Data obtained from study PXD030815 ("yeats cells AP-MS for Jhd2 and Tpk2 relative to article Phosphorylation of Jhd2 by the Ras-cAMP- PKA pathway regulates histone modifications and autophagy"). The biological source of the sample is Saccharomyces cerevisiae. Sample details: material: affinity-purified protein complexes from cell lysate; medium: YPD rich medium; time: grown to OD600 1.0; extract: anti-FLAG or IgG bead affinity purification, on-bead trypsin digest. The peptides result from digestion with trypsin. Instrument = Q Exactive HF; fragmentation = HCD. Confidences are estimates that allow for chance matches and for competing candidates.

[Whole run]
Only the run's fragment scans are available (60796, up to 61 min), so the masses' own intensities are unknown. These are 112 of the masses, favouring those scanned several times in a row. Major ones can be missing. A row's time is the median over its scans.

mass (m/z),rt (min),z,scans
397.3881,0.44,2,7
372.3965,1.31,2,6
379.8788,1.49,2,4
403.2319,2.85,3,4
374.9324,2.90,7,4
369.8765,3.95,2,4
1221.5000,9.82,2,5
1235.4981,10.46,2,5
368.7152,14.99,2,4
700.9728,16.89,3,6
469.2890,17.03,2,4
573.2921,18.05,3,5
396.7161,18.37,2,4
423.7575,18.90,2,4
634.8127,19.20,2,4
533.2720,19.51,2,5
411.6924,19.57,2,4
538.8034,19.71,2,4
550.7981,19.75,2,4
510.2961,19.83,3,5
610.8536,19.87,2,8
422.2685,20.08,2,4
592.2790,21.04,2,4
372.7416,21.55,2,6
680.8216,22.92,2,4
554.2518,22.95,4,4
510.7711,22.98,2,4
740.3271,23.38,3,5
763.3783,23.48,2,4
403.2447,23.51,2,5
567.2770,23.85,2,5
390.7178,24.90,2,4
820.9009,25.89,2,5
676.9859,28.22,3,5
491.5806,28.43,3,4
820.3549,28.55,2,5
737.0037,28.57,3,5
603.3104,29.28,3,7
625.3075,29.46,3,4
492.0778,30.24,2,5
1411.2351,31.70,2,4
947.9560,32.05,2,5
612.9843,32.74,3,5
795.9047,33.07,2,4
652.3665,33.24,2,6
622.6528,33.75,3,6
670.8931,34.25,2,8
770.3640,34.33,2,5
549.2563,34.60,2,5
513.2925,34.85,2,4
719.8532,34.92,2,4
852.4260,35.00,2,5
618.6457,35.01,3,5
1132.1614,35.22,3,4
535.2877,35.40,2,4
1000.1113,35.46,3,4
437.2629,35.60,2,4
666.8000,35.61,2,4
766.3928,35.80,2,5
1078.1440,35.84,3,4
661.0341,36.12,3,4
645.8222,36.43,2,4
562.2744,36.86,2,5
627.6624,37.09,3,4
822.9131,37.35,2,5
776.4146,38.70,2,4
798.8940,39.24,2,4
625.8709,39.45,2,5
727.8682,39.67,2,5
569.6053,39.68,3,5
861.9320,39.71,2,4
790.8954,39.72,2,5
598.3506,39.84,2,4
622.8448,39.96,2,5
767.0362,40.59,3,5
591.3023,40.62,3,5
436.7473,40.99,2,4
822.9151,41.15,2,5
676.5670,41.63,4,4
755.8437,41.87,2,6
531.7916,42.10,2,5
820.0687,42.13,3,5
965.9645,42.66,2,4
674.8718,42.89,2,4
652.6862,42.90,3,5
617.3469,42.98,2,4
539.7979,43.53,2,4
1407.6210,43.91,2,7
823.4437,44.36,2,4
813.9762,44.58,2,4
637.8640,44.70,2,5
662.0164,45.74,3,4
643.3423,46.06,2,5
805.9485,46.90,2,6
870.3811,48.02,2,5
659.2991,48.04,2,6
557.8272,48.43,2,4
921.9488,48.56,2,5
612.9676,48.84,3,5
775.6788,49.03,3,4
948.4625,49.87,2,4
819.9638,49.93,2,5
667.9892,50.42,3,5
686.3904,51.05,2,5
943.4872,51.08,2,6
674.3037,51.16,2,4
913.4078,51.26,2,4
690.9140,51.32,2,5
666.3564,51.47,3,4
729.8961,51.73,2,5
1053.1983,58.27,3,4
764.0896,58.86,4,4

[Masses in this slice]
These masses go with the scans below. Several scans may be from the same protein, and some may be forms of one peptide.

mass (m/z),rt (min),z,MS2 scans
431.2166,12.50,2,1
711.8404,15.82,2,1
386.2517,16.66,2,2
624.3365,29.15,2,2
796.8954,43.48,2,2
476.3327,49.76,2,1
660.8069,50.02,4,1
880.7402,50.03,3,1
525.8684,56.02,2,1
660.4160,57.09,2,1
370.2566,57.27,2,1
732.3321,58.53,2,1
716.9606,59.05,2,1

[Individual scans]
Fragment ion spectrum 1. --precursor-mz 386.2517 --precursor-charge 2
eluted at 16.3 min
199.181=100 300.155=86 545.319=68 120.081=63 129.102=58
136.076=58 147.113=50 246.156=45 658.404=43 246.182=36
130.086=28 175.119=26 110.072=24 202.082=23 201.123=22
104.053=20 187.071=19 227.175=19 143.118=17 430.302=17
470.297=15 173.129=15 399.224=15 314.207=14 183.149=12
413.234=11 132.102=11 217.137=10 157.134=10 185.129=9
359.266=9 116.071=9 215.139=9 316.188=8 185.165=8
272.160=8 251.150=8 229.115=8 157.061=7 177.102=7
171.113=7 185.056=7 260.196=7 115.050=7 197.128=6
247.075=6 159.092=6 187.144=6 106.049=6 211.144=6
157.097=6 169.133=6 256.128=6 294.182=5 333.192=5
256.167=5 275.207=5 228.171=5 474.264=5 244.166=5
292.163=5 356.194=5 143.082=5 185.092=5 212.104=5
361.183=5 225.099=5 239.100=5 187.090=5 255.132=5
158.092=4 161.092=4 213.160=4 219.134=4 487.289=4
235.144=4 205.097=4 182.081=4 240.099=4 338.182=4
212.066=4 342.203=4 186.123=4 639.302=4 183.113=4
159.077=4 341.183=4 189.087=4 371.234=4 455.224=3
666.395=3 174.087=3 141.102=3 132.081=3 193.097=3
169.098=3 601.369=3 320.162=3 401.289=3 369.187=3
Candidates, best first:
1. IIDALVK, probable
2. LIDLAVK, unlikely
Identified fragments (first sequence):
147.113  y1
246.182  y2
359.266  y3
430.302  y4
658.404  y6
227.175  b2
342.203  b3
413.234  b4
129.102  y1-H2O
130.086  y1-NH3
228.171  y2-H2O
199.181  a2
314.207  a3
300.155  internal-IDA
399.224  internal-DALV

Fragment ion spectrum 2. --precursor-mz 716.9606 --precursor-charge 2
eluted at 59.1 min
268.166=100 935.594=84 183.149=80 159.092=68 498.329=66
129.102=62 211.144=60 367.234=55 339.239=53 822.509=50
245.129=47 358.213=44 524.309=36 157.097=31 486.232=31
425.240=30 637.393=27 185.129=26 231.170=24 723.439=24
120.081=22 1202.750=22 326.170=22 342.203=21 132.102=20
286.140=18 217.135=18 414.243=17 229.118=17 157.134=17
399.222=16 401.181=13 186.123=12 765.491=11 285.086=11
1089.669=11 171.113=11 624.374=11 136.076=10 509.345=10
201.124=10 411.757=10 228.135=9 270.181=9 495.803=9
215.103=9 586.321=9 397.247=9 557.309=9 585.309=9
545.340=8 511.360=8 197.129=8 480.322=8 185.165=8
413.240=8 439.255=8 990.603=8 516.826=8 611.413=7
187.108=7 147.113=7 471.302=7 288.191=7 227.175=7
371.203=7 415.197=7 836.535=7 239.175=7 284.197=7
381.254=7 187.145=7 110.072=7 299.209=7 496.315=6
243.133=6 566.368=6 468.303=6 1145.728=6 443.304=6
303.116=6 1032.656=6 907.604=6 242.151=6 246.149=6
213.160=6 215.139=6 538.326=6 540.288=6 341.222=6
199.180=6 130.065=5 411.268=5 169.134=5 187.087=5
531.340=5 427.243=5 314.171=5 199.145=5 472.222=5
Candidates, best first:
1. LGKPLDVVIPIGVL, confident
Identified fragments:
132.102  y1
231.170  y2
288.191  y3
498.329  y5
611.413  y6
171.113  b2
299.209  b3
509.345  b5
624.374  b6
723.439  b7
822.509  b8
411.757  b8^2+
935.594  b9
468.303  b9^2+
1032.656  b10
516.826  b10^2+
1145.728  b11
1202.750  b12
213.160  y2-H2O
270.181  y3-H2O
907.604  a9
268.166  internal-PIG
314.171  internal-DVV
326.170  internal-PLD
339.239  internal-KPL
367.234  internal-PIGV
425.240  internal-PLDV
524.309  internal-PLDVV
637.393  internal-PLDVVI

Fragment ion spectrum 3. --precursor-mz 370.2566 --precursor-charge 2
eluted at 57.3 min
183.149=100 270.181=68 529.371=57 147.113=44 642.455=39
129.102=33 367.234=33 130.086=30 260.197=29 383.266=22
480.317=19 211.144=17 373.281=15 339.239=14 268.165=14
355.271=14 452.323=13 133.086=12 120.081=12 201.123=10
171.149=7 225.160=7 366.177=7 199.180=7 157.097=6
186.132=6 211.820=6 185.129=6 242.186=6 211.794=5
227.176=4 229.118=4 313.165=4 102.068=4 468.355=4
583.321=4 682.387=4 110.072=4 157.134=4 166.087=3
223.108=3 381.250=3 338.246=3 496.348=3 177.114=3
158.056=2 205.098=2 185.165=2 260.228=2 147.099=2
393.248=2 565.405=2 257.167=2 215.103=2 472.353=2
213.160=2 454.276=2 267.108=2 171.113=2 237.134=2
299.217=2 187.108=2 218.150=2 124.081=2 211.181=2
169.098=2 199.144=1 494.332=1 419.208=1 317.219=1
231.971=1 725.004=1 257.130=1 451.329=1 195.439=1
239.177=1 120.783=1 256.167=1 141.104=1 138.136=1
Candidates, best first:
1. PIGVLIK, confident
Identified fragments:
147.113  y1
260.197  y2
373.281  y3
472.353  y4
529.371  y5
642.455  y6
211.144  b2
268.165  b3
367.234  b4
480.317  b5
129.102  y1-H2O
130.086  y1-NH3
242.186  y2-H2O
355.271  y3-H2O
183.149  a2
339.239  a4
452.323  a5
157.097  internal-GV
171.113  internal-IG
185.165  internal-VL-CO
199.180  internal-LI-CO
213.160  internal-VL
227.176  internal-LI
270.181  internal-IGV
383.266  internal-IGVL

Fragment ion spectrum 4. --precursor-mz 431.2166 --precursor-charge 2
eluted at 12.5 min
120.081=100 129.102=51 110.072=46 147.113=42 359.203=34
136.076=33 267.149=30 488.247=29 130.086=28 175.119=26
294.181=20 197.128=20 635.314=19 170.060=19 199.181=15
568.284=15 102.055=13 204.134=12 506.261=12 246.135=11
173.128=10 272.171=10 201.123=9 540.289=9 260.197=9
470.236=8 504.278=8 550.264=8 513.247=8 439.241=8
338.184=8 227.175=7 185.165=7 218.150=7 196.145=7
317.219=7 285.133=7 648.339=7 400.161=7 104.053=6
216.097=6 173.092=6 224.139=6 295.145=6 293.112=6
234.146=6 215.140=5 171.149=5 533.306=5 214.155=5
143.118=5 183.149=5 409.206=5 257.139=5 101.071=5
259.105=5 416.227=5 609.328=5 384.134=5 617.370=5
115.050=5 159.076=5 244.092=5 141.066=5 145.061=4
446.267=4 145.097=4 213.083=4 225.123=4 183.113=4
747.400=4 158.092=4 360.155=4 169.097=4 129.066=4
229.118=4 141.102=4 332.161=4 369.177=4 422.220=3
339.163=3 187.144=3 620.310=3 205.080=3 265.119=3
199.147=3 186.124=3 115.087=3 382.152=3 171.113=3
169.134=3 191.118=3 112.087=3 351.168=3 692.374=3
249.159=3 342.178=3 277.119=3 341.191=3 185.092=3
Candidates, best first:
1. HFDIMAK, likely
Identified fragments:
147.113  y1
218.150  y2
285.133  b2
400.161  b3
513.247  b4
129.102  y1-H2O
130.086  y1-NH3
201.123  y2-NH3
332.161  y3-NH3
382.152  b3-H2O
257.139  a2
104.053  M immonium
110.072  H immonium
120.081  F immonium

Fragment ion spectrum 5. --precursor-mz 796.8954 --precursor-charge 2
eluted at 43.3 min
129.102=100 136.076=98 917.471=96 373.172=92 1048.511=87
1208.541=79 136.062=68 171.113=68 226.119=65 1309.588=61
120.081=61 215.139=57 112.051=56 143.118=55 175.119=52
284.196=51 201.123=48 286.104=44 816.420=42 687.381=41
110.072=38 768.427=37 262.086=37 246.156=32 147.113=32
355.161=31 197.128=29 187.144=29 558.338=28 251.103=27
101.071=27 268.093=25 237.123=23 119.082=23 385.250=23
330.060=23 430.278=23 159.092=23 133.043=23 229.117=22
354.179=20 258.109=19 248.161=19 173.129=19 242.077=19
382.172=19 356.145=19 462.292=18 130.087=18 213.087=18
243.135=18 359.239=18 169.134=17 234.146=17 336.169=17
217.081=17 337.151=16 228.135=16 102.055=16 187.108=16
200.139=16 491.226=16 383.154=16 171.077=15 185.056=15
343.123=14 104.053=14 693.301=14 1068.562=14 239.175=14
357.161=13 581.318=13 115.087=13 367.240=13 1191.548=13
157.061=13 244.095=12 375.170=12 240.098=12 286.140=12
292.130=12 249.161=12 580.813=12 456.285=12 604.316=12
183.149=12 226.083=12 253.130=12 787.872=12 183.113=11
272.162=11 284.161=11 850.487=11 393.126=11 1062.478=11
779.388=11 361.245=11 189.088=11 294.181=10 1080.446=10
Candidates, best first:
1. GLLTC[+57.0215]MTEEQALAR, confident
Identified fragments:
175.119  y1
246.156  y2
359.239  y3
430.278  y4
558.338  y5
687.381  y6
816.420  y7
917.471  y8
1048.511  y9
1208.541  y10
1309.588  y11
171.113  b2
284.196  b3
143.118  a2
357.161  internal-LTC[+57.0215]-H2O
375.170  internal-LTC[+57.0215]
393.126  internal-TC[+57.0215]M
101.071  Q immonium
102.055  E immonium
104.053  M immonium
133.043  C(cam) immonium

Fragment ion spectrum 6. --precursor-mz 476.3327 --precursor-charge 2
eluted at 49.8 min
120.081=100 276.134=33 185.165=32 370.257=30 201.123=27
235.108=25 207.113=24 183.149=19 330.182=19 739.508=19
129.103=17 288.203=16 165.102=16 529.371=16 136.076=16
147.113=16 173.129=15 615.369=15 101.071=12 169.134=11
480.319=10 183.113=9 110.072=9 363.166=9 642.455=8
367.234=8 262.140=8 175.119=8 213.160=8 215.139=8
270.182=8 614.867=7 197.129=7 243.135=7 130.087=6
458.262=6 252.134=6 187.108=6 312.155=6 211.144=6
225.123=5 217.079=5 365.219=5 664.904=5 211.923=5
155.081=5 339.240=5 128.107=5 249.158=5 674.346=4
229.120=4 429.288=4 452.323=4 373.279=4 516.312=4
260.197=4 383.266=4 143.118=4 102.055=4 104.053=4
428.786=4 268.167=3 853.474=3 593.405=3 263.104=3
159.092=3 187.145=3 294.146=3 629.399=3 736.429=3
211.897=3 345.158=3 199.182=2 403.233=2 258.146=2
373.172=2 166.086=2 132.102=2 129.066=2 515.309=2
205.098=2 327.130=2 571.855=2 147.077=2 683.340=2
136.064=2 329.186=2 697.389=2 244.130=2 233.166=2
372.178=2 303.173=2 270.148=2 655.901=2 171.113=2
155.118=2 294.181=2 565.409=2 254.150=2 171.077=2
Against scan 3, this peptide measures about 212.15 Da heavier. The peaks in common include that scan's y1, y2, y3, y5 and y6. Shifted by that mass: scan 3's b3 to 480.319 (b5 here).
Candidates, best first:
1. VIPIGVLIK, confident
Identified fragments:
147.113  y1
260.197  y2
373.279  y3
529.371  y5
642.455  y6
739.508  y7
370.257  y7^2+
213.160  b2
480.319  b5
129.103  y1-H2O
130.087  y1-NH3
185.165  a2
452.323  a5

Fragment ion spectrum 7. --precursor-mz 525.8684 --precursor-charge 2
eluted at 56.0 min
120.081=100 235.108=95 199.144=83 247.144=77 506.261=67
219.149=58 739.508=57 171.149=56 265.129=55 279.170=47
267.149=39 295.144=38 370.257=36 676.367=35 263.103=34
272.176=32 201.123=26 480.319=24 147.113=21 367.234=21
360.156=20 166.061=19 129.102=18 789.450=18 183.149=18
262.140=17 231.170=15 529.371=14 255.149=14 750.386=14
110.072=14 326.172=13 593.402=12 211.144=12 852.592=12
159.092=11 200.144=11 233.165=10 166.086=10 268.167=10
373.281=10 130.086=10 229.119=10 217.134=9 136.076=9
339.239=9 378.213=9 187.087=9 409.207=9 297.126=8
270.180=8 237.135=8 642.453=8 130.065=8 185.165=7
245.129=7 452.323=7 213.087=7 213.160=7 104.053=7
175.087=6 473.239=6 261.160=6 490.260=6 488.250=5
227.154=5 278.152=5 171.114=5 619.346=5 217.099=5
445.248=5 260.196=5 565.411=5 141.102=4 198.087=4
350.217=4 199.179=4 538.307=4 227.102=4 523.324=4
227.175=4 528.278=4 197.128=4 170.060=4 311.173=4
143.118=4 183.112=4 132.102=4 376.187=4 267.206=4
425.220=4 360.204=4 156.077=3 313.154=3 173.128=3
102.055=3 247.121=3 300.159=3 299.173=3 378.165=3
Relative to scan 6, this peptide measures about 99.07 Da heavier. Recurring here: that scan's y1, y2, y3, y5, y6, y7 and y7^2+.
Candidates, best first:
1. VVIPIGVLIK, confident
Identified fragments:
147.113  y1
260.196  y2
373.281  y3
529.371  y5
642.453  y6
739.508  y7
370.257  y7^2+
852.592  y8
199.144  b2
129.102  y1-H2O
130.086  y1-NH3
171.149  a2

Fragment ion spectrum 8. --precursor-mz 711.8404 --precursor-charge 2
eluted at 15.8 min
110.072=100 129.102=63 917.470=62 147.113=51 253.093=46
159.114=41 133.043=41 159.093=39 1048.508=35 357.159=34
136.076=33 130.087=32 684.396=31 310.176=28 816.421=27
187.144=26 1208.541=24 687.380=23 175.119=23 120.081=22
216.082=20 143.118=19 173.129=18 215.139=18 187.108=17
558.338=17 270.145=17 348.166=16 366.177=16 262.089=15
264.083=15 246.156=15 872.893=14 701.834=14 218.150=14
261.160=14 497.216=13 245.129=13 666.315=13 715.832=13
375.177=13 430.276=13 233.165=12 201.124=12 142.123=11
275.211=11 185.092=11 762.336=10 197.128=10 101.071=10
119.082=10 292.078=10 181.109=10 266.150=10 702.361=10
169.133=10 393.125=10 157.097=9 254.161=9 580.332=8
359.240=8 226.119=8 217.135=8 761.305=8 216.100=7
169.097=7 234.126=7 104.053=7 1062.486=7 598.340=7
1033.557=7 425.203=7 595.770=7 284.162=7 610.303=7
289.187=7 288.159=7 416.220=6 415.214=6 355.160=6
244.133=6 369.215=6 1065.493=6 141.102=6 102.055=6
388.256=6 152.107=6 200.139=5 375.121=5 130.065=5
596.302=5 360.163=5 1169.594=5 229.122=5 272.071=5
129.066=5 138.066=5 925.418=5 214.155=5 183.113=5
Against scan 5, the neutral mass is about 170.11 Da lighter. The peaks in common include that scan's y3, y4, y5, y6, y7, y8, y9 and y10.
Candidates, best first:
1. LTC[+57.0215]MTEEQALAR, confident
Identified fragments:
175.119  y1
246.156  y2
359.240  y3
430.276  y4
558.338  y5
687.380  y6
816.421  y7
917.470  y8
1048.508  y9
1208.541  y10
215.139  b2
595.770  y10-H2O^2+
197.128  b2-H2O
357.159  b3-H2O
187.144  a2
393.125  internal-TC[+57.0215]M
101.071  Q immonium
102.055  E immonium
104.053  M immonium
133.043  C(cam) immonium

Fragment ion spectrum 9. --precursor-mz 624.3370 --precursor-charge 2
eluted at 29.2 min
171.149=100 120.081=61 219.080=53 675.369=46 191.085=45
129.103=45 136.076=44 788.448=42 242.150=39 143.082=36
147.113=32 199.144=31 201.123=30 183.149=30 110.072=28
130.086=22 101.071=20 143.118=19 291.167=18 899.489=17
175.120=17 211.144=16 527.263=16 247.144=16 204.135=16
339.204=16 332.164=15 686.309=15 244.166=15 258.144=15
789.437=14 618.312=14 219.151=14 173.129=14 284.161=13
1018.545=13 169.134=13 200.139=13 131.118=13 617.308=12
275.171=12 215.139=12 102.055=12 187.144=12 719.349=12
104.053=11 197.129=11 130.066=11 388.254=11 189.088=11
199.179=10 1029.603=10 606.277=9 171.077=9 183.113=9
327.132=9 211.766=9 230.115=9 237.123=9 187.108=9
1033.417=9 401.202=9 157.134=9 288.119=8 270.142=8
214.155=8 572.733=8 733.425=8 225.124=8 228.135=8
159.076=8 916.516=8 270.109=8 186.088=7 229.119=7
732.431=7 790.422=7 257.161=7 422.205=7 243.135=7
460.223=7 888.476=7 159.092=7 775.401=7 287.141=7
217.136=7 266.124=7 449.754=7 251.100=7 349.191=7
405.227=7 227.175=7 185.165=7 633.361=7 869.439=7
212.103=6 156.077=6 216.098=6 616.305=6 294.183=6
Candidates, best first:
1. SMLQIGTELQK, confident
Identified fragments:
147.113  y1
275.171  y2
388.254  y3
675.369  y6
788.448  y7
916.516  y8
1029.603  y9
219.080  b2
332.164  b3
460.223  b4
129.103  y1-H2O
130.086  y1-NH3
257.161  y2-H2O
258.144  y2-NH3
899.489  y8-NH3
449.754  y8-H2O^2+
191.085  a2
270.109  internal-GTE-H2O
288.119  internal-GTE
401.202  internal-IGTE
101.071  Q immonium
102.055  E immonium
104.053  M immonium

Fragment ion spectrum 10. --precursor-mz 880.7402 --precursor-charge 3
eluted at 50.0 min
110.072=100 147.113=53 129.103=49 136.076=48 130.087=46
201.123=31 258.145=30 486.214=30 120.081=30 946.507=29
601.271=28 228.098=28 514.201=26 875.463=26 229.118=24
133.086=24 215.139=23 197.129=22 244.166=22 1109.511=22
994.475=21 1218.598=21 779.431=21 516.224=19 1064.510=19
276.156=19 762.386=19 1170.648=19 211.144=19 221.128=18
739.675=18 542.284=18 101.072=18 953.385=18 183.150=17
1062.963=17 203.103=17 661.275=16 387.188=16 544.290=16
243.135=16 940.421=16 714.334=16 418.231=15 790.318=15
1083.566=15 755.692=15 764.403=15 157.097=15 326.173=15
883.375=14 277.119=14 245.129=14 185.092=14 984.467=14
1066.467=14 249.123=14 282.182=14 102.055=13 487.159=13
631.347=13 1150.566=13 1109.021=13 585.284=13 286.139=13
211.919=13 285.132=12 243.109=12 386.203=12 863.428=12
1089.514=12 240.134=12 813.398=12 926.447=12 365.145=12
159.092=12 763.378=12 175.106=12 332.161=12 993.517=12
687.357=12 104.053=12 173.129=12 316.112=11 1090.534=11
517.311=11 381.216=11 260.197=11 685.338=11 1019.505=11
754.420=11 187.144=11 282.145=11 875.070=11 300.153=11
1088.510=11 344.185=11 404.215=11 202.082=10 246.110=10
Candidates, best first:
1. GSTMHFEYISDSTTHALMNLQEK, confident
Identified fragments:
147.113  y1
276.156  y2
404.215  y3
631.347  y5
762.386  y6
875.463  y7
946.507  y8
1083.566  y9
542.284  y9^2+
246.110  b3
514.201  b5
661.275  b6
790.318  b7
953.385  b8
1066.467  b9
883.375  b16^2+
129.103  y1-H2O
130.087  y1-NH3
258.145  y2-H2O
386.203  y3-H2O
387.188  y3-NH3
228.098  b3-H2O
486.214  a5
875.070  prec-NH3^3+
101.072  Q immonium
102.055  E immonium
104.053  M immonium
110.072  H immonium
120.081  F immonium
136.076  Y immonium

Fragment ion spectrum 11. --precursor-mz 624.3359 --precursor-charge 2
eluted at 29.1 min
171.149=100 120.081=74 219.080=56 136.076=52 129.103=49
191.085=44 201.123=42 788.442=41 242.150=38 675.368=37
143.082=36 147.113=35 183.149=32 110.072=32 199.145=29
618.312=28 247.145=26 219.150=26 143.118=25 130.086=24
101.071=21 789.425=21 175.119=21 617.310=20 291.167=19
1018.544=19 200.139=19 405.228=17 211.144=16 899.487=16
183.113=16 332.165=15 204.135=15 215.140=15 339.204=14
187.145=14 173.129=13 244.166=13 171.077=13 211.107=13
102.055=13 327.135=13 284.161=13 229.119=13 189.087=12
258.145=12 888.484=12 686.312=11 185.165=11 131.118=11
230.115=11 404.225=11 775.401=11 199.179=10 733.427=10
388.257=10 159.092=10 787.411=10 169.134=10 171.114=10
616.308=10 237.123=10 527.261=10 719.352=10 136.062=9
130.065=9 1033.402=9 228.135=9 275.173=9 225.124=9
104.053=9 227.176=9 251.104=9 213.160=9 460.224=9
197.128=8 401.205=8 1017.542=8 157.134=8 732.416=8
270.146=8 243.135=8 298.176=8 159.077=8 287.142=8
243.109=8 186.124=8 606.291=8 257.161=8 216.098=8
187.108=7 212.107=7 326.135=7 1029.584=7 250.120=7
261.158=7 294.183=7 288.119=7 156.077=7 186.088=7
The same precursor as scan 9 and at about the same time. Shared peaks include scan 9's b3, b4, y1, y2, y3, y6, y7 and y9.
Candidates, best first:
1. SMLQIGTELQK, confident
Identified fragments:
147.113  y1
275.173  y2
388.257  y3
675.368  y6
788.442  y7
1029.584  y9
219.080  b2
332.165  b3
460.224  b4
129.103  y1-H2O
130.086  y1-NH3
257.161  y2-H2O
258.145  y2-NH3
899.487  y8-NH3
191.085  a2
101.071  Q immonium
102.055  E immonium
104.053  M immonium

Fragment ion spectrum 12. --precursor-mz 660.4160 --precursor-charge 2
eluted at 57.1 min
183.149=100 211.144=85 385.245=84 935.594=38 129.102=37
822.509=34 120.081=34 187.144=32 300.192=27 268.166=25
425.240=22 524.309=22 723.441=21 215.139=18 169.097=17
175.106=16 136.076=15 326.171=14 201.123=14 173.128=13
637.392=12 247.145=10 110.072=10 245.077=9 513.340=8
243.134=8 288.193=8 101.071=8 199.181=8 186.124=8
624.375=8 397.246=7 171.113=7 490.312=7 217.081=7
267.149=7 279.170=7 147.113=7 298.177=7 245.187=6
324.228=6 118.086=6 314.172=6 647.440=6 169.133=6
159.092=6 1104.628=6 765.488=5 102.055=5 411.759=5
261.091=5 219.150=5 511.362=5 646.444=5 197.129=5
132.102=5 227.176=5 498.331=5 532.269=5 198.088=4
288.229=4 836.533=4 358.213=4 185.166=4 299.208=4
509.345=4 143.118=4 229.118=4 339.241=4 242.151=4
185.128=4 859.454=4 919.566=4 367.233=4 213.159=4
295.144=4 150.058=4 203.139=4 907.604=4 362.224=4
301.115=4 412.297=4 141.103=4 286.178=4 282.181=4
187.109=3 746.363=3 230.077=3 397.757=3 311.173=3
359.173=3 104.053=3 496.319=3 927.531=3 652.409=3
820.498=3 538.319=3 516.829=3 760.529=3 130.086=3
Relative to scan 2, this peptide measures about 113.09 Da lighter. Recurring here: scan 2's b3, b5, b6, b7, b8, b8^2+, b9 and b10^2+. Moved by the same mass: that scan's y2 to 118.086 (y1 here), y3 to 175.106 (y2 here), y5 to 385.245 (y4 here), y6 to 498.331 (y5 here).
Candidates, best first:
1. LGKPLDVVIPIGV, confident
Identified fragments:
118.086  y1
175.106  y2
288.193  y3
385.245  y4
498.331  y5
171.113  b2
299.208  b3
509.345  b5
624.375  b6
723.441  b7
362.224  b7^2+
822.509  b8
411.759  b8^2+
935.594  b9
516.829  b10^2+
367.233  y4-H2O
282.181  b3-NH3
143.118  a2
907.604  a9
268.166  internal-PIG
314.172  internal-DVV
324.228  internal-IPI
326.171  internal-PLD
339.241  internal-KPL
425.240  internal-PLDV
524.309  internal-PLDVV
637.392  internal-PLDVVI

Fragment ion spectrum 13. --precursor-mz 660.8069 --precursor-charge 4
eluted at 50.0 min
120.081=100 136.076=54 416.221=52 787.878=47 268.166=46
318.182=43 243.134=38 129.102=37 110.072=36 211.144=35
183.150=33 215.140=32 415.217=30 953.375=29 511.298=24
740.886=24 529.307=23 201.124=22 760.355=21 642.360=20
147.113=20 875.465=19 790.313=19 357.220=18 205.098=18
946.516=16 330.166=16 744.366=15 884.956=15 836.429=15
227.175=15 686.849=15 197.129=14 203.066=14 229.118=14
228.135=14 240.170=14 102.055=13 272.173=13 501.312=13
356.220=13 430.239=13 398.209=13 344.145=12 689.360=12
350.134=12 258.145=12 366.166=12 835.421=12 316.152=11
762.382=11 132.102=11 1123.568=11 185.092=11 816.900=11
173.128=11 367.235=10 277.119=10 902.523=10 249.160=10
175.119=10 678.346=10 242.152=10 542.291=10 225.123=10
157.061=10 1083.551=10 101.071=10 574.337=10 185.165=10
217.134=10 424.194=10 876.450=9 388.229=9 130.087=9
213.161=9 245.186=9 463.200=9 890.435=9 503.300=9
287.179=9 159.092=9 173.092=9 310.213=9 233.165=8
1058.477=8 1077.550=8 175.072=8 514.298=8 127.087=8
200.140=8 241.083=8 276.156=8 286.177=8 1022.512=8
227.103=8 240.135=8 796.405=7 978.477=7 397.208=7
Same neutral mass as scan 10, at another charge and at about the same time. The peaks in common include that scan's b8, y1, y2, y6, y7, y8, y9 and y9^2+.
Candidates, best first:
1. GSTMHFEYISDSTTHALMNLQEK, confident
Identified fragments:
147.113  y1
276.156  y2
762.382  y6
875.465  y7
946.516  y8
1083.551  y9
542.291  y9^2+
686.849  y12^2+
744.366  y13^2+
787.878  y14^2+
790.313  b7
953.375  b8
129.102  y1-H2O
130.087  y1-NH3
258.145  y2-H2O
678.346  y12-NH3^2+
835.421  y15-H2O^2+
316.152  internal-ISD
101.071  Q immonium
102.055  E immonium
110.072  H immonium
120.081  F immonium
136.076  Y immonium

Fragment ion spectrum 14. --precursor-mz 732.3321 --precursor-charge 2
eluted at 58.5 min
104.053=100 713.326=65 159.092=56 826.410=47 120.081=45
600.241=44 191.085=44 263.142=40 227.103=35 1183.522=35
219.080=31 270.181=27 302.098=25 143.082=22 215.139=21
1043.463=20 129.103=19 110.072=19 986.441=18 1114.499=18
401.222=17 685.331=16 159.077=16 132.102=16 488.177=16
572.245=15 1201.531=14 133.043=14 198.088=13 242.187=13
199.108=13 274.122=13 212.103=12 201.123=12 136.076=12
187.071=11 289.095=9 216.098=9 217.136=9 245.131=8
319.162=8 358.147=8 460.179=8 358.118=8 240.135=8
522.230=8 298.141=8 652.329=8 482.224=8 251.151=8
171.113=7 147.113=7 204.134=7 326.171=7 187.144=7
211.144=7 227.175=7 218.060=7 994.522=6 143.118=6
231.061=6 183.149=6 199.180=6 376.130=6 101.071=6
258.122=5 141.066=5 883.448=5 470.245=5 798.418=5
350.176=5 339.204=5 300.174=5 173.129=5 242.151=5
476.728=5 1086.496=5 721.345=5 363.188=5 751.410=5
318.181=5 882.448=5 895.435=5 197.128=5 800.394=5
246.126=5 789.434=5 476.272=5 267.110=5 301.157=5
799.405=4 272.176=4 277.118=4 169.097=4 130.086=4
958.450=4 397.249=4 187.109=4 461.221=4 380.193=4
Candidates, best first:
1. DAFEHLLC[+57.0215]GASML, probable
Identified fragments:
132.102  y1
263.142  y2
350.176  y3
187.071  b2
600.241  b5
713.326  b6
826.410  b7
986.441  b8
1043.463  b9
522.230  b9^2+
1114.499  b10
1201.531  b11
245.131  y2-H2O
1183.522  b11-H2O
159.077  a2
572.245  a5
685.331  a6
798.418  a7
958.450  a8
198.088  internal-GAS-H2O
216.098  internal-GAS
289.095  internal-C[+57.0215]GA
376.130  internal-C[+57.0215]GAS
380.193  internal-EHL
104.053  M immonium
110.072  H immonium
120.081  F immonium
133.043  C(cam) immonium

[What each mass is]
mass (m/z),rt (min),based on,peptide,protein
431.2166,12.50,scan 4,HFDIMAK (uncertain),"URA1, if the peptide is right"
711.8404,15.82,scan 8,LTC[+57.0215]MTEEQALAR,RIB4
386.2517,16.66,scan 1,IIDALVK,RIB4
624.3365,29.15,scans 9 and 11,SMLQIGTELQK,URA1
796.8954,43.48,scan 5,GLLTC[+57.0215]MTEEQALAR,RIB4
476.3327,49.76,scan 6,VIPIGVLIK,RIB4
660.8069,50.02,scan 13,GSTMHFEYISDSTTHALMNLQEK,RIB4
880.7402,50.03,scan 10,GSTMHFEYISDSTTHALMNLQEK,RIB4
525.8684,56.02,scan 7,VVIPIGVLIK,RIB4
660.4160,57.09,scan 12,LGKPLDVVIPIGV,RIB4
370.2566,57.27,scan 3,PIGVLIK,RIB4
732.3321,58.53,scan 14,DAFEHLLC[+57.0215]GASML,URA1
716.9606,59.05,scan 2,LGKPLDVVIPIGVL,RIB4

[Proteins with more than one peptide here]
- Scans 1, 2, 3, 5, 6, 7, 8, 10, 12 and 13: 9 peptides of 6,7-dimethyl-8-ribityllumazine synthase (RIB4, P50861). These scans cover residues 31-37, 78-116 and 124-137 of its 169 residues.
- Scans 9, 11 and 14: 2 peptides of Dihydroorotate dehydrogenase (fumarate) (URA1, P28272). These scans cover residues 259-279 of its 314 residues. Scan 4 may belong here too.